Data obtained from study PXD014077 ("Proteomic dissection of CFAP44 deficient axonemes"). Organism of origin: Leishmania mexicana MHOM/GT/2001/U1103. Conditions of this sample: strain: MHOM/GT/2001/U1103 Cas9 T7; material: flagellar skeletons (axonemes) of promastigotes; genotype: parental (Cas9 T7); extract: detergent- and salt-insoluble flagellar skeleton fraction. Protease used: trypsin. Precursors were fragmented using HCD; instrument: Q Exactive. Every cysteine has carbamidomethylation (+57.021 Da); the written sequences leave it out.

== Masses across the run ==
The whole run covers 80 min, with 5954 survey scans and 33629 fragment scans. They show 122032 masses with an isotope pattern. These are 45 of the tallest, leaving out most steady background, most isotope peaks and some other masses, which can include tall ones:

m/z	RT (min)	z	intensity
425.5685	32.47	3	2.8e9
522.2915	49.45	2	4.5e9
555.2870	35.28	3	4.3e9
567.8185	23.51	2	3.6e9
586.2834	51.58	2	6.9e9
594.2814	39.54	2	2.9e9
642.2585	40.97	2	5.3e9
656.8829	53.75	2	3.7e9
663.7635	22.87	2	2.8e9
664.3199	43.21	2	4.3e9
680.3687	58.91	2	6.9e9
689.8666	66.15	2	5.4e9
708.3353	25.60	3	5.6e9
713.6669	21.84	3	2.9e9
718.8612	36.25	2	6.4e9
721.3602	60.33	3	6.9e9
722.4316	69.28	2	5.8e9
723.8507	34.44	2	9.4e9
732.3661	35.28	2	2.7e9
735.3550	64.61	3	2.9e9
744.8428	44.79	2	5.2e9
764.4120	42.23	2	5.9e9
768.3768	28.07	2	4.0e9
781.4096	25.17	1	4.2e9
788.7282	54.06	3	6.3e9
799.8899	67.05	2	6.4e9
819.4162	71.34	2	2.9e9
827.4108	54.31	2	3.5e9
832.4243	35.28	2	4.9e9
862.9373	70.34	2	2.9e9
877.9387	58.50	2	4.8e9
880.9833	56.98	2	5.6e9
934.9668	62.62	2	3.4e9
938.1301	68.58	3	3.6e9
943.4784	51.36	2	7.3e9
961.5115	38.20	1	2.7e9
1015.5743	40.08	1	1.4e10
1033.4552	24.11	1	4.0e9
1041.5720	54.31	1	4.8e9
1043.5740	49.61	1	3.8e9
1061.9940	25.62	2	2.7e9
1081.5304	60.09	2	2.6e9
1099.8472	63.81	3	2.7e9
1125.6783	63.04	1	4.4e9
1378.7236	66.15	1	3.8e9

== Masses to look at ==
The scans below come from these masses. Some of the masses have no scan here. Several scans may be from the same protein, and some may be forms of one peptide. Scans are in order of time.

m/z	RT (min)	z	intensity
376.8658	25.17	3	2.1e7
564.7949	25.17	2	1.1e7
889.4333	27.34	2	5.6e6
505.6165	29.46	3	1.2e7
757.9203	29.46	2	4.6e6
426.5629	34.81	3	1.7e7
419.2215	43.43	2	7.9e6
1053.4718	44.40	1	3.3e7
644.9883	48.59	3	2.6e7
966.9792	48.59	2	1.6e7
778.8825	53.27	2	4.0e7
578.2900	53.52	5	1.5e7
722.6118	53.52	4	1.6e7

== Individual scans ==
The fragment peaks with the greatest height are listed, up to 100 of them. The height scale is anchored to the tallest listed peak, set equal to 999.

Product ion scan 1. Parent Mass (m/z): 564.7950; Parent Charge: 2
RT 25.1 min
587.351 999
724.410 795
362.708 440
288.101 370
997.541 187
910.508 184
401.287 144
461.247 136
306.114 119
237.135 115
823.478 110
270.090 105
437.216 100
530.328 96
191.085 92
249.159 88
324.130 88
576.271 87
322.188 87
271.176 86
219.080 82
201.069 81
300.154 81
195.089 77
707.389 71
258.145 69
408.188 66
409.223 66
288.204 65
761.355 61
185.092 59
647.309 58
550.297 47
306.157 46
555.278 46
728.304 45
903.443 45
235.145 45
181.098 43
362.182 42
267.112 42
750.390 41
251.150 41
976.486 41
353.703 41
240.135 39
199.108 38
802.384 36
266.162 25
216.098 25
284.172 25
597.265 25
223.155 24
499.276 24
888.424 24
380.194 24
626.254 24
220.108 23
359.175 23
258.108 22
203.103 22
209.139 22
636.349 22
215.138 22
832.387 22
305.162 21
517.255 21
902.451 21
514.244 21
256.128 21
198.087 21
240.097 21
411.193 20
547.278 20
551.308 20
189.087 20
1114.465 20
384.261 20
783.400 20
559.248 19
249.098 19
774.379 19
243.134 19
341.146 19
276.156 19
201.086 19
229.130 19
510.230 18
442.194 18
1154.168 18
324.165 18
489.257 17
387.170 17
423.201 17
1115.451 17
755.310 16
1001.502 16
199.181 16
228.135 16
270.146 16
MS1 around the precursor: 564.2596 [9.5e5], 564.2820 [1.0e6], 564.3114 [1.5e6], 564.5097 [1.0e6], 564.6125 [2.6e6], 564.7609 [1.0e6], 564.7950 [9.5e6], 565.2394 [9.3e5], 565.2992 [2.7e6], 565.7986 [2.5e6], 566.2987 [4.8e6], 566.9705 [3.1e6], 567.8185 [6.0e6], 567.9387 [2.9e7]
Labelled peaks: 587.351 = y5; 724.410 = y6; 362.708 = y6++; 288.101 = b3-H2O; 997.541 = y9; 910.508 = y8; 401.287 = y3; 306.114 = b3; 237.135 = int. VH; 823.478 = y7; 437.216 = int. HGEI; 530.328 = y4; 191.085 = a2; 324.130 = int. HGE; 271.176 = y2-NH3; 219.080 = b2; 201.069 = b2-H2O; 300.154 = int. GEI; 195.089 = int. HG; 707.389 = y6-NH3; 288.204 = y2; 306.157 = int. SVH-H2O; 728.304 = b7; 353.703 = y6-H2O++; 499.276 = y9++; 209.139 = int. VH-CO; 215.138 = int. EI-CO; 384.261 = y3-NH3; 243.134 = int. EI; 324.165 = int. SVH; 387.170 = b4-H2O; 423.201 = int. VHGE
Proposed peptide: MSSVHGEILR
Match confidence: high, 99%
Protein: PUM-HD domain-containing protein (LMXM_25_2360, E9AXX0)

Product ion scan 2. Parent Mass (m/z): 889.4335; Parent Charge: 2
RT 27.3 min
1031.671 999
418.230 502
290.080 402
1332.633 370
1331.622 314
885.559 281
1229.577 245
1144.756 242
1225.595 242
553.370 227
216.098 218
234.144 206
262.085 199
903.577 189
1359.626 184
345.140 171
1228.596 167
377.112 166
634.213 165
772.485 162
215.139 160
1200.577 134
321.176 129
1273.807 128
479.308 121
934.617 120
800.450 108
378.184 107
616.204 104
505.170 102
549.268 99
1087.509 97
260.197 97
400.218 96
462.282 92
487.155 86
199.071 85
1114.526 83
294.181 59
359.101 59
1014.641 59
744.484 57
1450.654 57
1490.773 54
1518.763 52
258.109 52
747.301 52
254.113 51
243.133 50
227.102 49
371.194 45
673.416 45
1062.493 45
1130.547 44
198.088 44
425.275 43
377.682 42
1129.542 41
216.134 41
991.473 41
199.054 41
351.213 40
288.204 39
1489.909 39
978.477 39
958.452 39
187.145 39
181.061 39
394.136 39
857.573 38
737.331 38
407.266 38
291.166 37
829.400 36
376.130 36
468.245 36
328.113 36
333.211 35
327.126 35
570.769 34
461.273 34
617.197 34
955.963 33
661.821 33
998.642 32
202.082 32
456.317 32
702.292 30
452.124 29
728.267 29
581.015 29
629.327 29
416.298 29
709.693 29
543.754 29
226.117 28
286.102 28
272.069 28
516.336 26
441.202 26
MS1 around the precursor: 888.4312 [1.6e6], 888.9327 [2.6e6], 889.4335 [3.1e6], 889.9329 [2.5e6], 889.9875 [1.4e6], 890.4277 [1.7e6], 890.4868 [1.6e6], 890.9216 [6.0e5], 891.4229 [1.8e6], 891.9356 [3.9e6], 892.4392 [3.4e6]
Labelled peaks: 418.230 = y4; 1332.633 = a12 isotope; 1331.622 = a12; 234.144 = y2; 1359.626 = b12; 1228.596 = b11; 215.139 = b2; 321.176 = y3; 549.268 = y5; 400.218 = y4-H2O; 216.134 = y2-H2O; 958.452 = b8; 187.145 = a2; 829.400 = b7; 570.769 = b10-NH3++; 629.327 = b5; 543.754 = b9++
Proposed peptide: TLEERAEEQAAMPSSK selected as M+1
Match confidence: high, 99%
Protein: PUM-HD domain-containing protein (LMXM_25_2360, E9AXX0)

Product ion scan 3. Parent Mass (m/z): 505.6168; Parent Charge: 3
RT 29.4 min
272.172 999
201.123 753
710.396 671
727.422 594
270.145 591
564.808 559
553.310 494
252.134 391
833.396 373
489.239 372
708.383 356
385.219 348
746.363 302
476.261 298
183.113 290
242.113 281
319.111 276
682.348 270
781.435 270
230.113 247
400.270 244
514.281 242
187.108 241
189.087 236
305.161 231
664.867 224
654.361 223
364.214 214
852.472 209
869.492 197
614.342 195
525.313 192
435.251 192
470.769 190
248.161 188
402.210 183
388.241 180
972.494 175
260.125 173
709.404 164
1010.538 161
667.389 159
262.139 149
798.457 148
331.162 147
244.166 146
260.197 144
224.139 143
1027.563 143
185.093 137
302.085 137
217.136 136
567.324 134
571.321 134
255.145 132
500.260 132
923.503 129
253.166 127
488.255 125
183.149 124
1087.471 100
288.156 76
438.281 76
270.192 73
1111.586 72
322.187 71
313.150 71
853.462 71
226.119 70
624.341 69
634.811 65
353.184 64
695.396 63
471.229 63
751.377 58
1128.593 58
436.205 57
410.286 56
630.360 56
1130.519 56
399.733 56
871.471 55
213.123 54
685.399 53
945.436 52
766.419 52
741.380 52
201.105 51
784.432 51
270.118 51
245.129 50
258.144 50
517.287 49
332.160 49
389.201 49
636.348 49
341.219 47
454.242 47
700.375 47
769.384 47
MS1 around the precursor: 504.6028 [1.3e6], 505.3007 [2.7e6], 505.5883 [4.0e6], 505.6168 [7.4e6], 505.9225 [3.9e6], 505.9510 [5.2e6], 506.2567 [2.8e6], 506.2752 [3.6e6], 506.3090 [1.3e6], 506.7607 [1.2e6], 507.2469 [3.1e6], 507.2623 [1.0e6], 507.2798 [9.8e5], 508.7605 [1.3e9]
Labelled peaks: 710.396 = y6-NH3; 727.422 = y6; 270.145 = b3-H2O; 564.808 = y11++; 553.310 = int. PLEGR; 708.383 = y14++; 242.113 = int. TSA-H2O; 781.435 = y7-NH3; 230.113 = int. SAA; 514.281 = y10++; 187.108 = b2; 664.867 = y13++; 364.214 = y6++; 852.472 = y8-NH3; 869.492 = y8; 614.342 = y12++; 435.251 = y8++; 470.769 = y9++; 388.241 = y3; 260.125 = int. TSA; 709.404 = y6-H2O; 1010.538 = y10-NH3; 798.457 = y7; 331.162 = int. TSAA; 1027.563 = y10; 500.260 = y4-NH3; 923.503 = y9-NH3; 288.156 = b3; 1111.586 = y11-NH3; 399.733 = y7++; 517.287 = y4; 389.201 = int. STVT
Proposed peptide: VSTVTSAAAPLEGRR
Match confidence: high, 99%
Protein: PUM-HD domain-containing protein (LMXM_25_2360, E9AXX0)

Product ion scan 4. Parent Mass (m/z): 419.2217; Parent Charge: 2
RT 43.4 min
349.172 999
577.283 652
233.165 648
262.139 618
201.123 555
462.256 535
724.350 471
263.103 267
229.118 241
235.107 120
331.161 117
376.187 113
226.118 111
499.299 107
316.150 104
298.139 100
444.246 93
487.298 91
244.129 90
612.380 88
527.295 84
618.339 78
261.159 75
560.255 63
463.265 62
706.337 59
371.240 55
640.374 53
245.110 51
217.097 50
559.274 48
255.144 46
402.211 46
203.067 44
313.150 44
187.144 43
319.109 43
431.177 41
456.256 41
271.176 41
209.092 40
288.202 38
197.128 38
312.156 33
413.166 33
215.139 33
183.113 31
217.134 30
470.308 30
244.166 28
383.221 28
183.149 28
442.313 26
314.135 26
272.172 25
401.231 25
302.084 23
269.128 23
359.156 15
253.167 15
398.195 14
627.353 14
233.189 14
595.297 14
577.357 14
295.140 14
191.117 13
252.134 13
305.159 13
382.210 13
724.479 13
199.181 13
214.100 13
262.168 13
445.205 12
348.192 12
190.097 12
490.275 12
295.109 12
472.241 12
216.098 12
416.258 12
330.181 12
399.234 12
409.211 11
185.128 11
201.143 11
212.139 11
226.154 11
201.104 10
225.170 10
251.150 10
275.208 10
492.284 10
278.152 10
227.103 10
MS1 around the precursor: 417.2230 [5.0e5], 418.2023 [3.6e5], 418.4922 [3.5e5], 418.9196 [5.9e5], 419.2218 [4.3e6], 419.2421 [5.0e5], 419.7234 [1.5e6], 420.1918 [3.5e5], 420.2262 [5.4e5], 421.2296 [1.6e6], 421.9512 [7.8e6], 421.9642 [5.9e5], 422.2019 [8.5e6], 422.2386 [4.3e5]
Labelled peaks: 349.172 = y3; 577.283 = y5; 233.165 = a2; 262.139 = y2; 201.123 = int. LS; 462.256 = y4; 724.350 = y6; 263.103 = int. FD; 229.118 = int. DL; 235.107 = int. FD-CO; 331.161 = y3-H2O; 376.187 = b3; 316.150 = int. DLS; 298.139 = int. DLS-H2O; 444.246 = y4-H2O; 244.129 = y2-H2O; 261.159 = b2; 560.255 = y5-NH3; 706.337 = y6-H2O; 245.110 = y2-NH3; 559.274 = y5-H2O; 203.067 = int. SD; 431.177 = int. DLSD; 183.113 = int. LS-H2O; 348.192 = a3
Proposed peptide: LFDLSDK
Match confidence: high, 99%
Protein: PUM-HD domain-containing protein (LMXM_25_2360, E9AXX0)

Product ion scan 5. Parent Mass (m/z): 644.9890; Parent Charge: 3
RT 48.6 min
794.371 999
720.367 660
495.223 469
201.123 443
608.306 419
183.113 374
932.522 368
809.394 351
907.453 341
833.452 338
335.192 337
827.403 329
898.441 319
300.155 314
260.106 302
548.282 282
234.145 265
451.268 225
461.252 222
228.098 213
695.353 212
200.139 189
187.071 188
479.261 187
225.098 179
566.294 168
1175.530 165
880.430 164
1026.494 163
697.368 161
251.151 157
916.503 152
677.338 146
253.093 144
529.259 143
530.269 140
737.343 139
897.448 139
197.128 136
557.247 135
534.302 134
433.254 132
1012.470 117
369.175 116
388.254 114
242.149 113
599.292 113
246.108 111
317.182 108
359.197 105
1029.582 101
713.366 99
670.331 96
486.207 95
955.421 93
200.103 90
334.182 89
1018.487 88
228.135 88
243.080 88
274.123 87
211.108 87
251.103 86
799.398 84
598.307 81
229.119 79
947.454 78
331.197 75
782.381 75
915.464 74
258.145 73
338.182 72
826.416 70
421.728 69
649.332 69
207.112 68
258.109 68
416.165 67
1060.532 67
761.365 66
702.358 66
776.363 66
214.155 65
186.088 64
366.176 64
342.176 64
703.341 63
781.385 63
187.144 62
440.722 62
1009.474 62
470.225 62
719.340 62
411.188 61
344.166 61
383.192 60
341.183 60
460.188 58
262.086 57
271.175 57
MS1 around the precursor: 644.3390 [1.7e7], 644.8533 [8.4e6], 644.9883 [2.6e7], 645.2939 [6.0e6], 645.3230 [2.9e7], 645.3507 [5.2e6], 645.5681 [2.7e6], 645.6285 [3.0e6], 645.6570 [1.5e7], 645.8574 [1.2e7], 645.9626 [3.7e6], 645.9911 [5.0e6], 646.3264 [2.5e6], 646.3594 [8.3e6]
Labelled peaks: 794.371 = y7; 495.223 = y4; 201.123 = a2; 608.306 = y5; 809.394 = b7-H2O; 907.453 = y8; 335.192 = y3; 827.403 = b7; 898.441 = b8; 300.155 = int. LGE; 548.282 = b5-H2O; 234.145 = y2; 451.268 = a4; 461.252 = b4-H2O; 695.353 = b6-H2O; 187.071 = int. GE; 479.261 = b4; 225.098 = int. HS; 566.294 = b5; 880.430 = b8-H2O; 1026.494 = b9; 251.151 = int. LH; 737.343 = y6; 369.175 = y6++; 242.149 = int. QL; 317.182 = y3-H2O; 713.366 = b6; 486.207 = int. HSFN; 200.103 = int. AQ; 1018.487 = y9-NH3; 274.123 = int. LC; 211.108 = b2-H2O; 229.119 = b2; 338.182 = int. LHS; 776.363 = y7-H2O; 214.155 = int. QL-CO; 186.088 = int. NA; 440.722 = b8-H2O++; 1009.474 = b9-NH3; 719.340 = y6-H2O; 460.188 = int. GELC; 262.086 = int. CT
Proposed peptide: EVLHSFNAQLGELCTSK
Match confidence: high, 99%
Protein: PUM-HD domain-containing protein (LMXM_25_2360, E9AXX0)

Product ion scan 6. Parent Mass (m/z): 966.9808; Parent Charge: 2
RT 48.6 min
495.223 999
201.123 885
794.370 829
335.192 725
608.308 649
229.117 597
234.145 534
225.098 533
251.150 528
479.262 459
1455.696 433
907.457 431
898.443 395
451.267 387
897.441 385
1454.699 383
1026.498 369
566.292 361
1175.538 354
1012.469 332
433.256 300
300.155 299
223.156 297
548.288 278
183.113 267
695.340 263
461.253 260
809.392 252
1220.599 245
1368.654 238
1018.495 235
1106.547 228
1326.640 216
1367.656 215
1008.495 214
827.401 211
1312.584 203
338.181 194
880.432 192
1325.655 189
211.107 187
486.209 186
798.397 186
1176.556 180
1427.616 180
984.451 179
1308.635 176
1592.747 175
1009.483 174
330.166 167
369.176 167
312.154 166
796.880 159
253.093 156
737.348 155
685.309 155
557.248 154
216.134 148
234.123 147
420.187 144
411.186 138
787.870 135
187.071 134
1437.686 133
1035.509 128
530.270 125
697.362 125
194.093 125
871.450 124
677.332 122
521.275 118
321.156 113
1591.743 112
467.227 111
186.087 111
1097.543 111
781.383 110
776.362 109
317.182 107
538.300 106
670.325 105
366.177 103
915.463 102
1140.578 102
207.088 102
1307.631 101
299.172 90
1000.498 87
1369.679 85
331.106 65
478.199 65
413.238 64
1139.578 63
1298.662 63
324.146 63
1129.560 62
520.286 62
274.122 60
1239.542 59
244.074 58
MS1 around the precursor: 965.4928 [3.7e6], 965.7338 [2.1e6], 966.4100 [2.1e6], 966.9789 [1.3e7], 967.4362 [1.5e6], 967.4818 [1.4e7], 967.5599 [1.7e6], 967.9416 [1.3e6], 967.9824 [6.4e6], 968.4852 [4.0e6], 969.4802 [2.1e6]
The same neutral mass as scan 5, in a different charge state and at about the same time. Recurring here: scan 5's b9, y2, y3, y4, y5, y6, y7 and y8.
Labelled peaks: 495.223 = y4; 201.123 = a2; 794.370 = y7; 335.192 = y3; 608.308 = y5; 229.117 = b2; 234.145 = y2; 225.098 = int. HS; 251.150 = int. LH; 479.262 = b4; 1455.696 = y13 isotope; 907.457 = y8; 898.443 = b8; 451.267 = a4; 1454.699 = y13; 1026.498 = b9; 566.292 = b5; 300.155 = int. LGE; 223.156 = int. LH-CO; 548.288 = b5-H2O; 695.340 = b6-H2O; 461.253 = b4-H2O; 809.392 = b7-H2O; 1220.599 = y11; 1368.654 = y12 isotope; 1018.495 = y9-NH3; 1106.547 = y10; 1367.656 = y12; 1008.495 = b9-H2O; 827.401 = b7; 338.181 = int. LHS; 880.432 = b8-H2O; 1325.655 = b12; 211.107 = b2-H2O; 486.209 = int. HSFN; 1308.635 = b12-NH3; 1592.747 = y14 isotope; 1009.483 = b9-NH3; 737.348 = y6; 216.134 = y2-H2O; 420.187 = int. SFNA; 787.870 = y14-NH3++; 187.071 = int. GE; 1437.686 = y13-NH3; 1035.509 = y9; 1591.743 = y14; 186.087 = int. NA; 776.362 = y7-H2O; 317.182 = y3-H2O; 538.300 = a5; 207.088 = int. HS-H2O; 1307.631 = b12-H2O; 299.172 = int. QLG; 478.199 = y4-NH3; 413.238 = int. LGEL; 1139.578 = b10; 274.122 = int. LC
Proposed peptide: EVLHSFNAQLGELCTSK
Match confidence: high, 99%
Protein: PUM-HD domain-containing protein (LMXM_25_2360, E9AXX0)

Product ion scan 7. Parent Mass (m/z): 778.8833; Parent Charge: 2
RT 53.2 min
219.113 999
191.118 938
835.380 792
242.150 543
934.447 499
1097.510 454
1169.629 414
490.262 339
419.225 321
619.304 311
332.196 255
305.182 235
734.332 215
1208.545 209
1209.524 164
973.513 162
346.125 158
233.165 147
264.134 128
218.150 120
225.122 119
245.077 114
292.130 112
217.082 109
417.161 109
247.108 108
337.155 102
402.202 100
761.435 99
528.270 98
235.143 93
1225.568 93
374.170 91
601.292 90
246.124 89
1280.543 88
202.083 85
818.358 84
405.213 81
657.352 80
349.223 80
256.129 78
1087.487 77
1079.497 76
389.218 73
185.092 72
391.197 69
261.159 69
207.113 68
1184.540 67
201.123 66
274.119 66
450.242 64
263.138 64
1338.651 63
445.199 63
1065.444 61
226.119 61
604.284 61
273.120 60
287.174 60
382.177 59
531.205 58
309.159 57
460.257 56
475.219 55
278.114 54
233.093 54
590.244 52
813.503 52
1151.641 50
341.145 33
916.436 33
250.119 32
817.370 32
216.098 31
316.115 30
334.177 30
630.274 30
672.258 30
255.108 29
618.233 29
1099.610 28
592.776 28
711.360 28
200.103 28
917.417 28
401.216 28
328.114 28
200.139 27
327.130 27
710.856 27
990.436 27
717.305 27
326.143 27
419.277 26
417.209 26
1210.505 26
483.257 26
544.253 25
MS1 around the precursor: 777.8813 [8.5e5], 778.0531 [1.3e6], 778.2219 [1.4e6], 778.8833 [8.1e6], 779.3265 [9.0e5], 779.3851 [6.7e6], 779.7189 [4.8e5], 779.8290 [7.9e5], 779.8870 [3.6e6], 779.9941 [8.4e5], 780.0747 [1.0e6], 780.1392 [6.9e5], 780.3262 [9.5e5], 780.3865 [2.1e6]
Labelled peaks: 219.113 = b2; 191.118 = a2; 835.380 = y8; 242.150 = int. LQ; 934.447 = y9; 1097.510 = y10; 490.262 = y5; 419.225 = y4; 619.304 = y6; 332.196 = b3; 305.182 = y3; 734.332 = y7; 1208.545 = y11-NH3; 346.125 = int. TDE; 233.165 = int. FL-CO; 264.134 = int. QY-CO; 218.150 = y2; 245.077 = int. DE; 292.130 = int. QY; 217.082 = int. TD; 417.161 = int. TDEA; 402.202 = y4-NH3; 235.143 = int. YV-CO; 1225.568 = y11; 601.292 = y6-H2O; 202.083 = int. NS; 818.358 = y8-NH3; 405.213 = int. LQY; 1079.497 = y10-H2O; 389.218 = int. FLQ; 391.197 = int. QYV; 261.159 = int. FL; 201.123 = y2-NH3; 263.138 = int. YV; 1338.651 = y12; 604.284 = y11-H2O++; 273.120 = int. ANS; 287.174 = y3-H2O; 460.257 = b4; 916.436 = y9-H2O; 817.370 = y8-H2O; 316.115 = int. DEA; 255.108 = int. ANS-H2O; 917.417 = y9-NH3; 401.216 = y4-H2O; 328.114 = int. TDE-H2O; 200.139 = y2-H2O; 717.305 = y7-NH3
Proposed peptide: AFLQYVTDEANSAK
Match confidence: high, 99%
Protein: PUM-HD domain-containing protein (LMXM_25_2360, E9AXX0)

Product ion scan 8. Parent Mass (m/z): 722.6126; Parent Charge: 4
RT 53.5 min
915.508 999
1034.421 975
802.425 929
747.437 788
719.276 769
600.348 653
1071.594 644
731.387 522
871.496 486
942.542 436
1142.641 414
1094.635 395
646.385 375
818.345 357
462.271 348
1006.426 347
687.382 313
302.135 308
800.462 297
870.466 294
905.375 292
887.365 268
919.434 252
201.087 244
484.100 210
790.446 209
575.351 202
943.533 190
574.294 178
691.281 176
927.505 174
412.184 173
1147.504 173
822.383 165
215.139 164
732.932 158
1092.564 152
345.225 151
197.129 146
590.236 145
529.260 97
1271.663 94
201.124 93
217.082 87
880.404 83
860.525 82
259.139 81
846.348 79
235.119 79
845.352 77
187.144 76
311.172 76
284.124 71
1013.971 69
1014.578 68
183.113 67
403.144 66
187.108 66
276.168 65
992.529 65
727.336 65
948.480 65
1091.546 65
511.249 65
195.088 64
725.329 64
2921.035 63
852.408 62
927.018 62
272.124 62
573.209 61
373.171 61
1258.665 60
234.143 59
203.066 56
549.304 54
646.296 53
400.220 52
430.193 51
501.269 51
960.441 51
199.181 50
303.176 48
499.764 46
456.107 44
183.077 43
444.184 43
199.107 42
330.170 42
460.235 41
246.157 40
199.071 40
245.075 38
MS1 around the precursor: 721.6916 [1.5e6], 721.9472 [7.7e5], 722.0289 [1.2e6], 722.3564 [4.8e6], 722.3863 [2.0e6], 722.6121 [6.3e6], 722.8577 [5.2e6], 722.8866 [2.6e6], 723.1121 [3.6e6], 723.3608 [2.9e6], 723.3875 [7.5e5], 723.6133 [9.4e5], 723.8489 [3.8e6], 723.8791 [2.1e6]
Labelled peaks: 1034.421 = b9; 747.437 = y7; 719.276 = b6; 1094.635 = y10; 646.385 = y6; 818.345 = b7; 462.271 = y4; 1006.426 = a9; 870.466 = y15++; 905.375 = b8; 887.365 = b8-H2O; 790.446 = y14++; 575.351 = y5; 691.281 = a6; 1147.504 = b10; 732.932 = y13++; 590.236 = b5; 860.525 = y8; 259.139 = y2-NH3; 1013.971 = b17++; 276.168 = y2; 927.018 = y16++; 573.209 = b5-NH3; 444.184 = b8-H2O++
Proposed peptide: CGTRDEVSELCDTLRPHITAISVTR selected as M+1
Match confidence: high, 99%
Protein: PUM-HD domain-containing protein (LMXM_25_2360, E9AXX0)

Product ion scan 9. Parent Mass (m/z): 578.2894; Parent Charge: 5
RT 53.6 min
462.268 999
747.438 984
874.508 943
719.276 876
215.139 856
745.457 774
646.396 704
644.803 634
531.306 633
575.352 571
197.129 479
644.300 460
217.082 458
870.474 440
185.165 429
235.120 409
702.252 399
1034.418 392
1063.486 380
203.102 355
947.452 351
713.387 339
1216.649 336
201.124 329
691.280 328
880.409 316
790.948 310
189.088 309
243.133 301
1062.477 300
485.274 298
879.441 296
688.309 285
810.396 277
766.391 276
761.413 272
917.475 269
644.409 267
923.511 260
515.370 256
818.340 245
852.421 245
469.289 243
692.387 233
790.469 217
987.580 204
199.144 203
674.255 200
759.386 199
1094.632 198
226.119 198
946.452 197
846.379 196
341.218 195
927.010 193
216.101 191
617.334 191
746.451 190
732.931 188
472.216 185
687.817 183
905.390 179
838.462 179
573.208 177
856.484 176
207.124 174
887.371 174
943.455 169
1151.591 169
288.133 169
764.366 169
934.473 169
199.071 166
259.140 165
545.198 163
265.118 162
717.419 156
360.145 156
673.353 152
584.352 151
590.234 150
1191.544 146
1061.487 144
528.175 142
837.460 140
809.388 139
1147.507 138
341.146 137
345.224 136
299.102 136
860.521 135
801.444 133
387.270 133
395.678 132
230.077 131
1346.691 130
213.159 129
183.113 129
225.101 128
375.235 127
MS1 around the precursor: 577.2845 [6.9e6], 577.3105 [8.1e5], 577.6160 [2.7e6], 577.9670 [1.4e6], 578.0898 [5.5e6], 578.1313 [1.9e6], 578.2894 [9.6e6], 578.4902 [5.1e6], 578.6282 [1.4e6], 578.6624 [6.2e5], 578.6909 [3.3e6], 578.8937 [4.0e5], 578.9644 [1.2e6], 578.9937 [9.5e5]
Labelled peaks: 462.268 = y4; 747.438 = y7; 719.276 = b6; 646.396 = y6; 575.352 = y5; 870.474 = y15++; 702.252 = b6-NH3; 1034.418 = b9; 691.280 = a6; 766.391 = y20+++; 818.340 = b7; 1094.632 = y10; 927.010 = y16++; 732.931 = y13++; 905.390 = b8; 573.208 = b5-NH3; 887.371 = b8-H2O; 259.140 = y2-NH3; 360.145 = b6++; 590.234 = b5; 1061.487 = b18-H2O++; 1147.507 = b10; 860.521 = y8; 375.235 = y3
Proposed peptide: CGTRDEVSELCDTLRPHITAISVTR selected as M+1
Match confidence: high, 99%
Protein: PUM-HD domain-containing protein (LMXM_25_2360, E9AXX0)

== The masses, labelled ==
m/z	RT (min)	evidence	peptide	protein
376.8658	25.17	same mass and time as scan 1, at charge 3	MSSVHGEILR	PUM-HD domain-containing protein (E9AXX0)
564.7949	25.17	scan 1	MSSVHGEILR	PUM-HD domain-containing protein (E9AXX0)
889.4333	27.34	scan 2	TLEERAEEQAAMPSSK selected as M+1	PUM-HD domain-containing protein (E9AXX0)
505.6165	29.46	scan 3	VSTVTSAAAPLEGRR	PUM-HD domain-containing protein (E9AXX0)
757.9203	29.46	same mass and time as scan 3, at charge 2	VSTVTSAAAPLEGRR	PUM-HD domain-containing protein (E9AXX0)
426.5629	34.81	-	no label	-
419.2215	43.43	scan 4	LFDLSDK	PUM-HD domain-containing protein (E9AXX0)
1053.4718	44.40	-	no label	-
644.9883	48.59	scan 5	EVLHSFNAQLGELCTSK	PUM-HD domain-containing protein (E9AXX0)
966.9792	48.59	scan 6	EVLHSFNAQLGELCTSK	PUM-HD domain-containing protein (E9AXX0)
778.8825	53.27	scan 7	AFLQYVTDEANSAK	PUM-HD domain-containing protein (E9AXX0)
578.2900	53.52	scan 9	CGTRDEVSELCDTLRPHITAISVTR selected as M+1	PUM-HD domain-containing protein (E9AXX0)
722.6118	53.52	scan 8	CGTRDEVSELCDTLRPHITAISVTR selected as M+1	PUM-HD domain-containing protein (E9AXX0)

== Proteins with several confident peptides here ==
- Scans 1, 2, 3, 4, 5, 6, 7, 8 and 9: 7 peptides of PUM-HD domain-containing protein (LMXM_25_2360, E9AXX0). These scans cover residues 49-58, 65-80, 243-249, 272-296, 316-332, 444-457 and 547-561 of its 573 residues.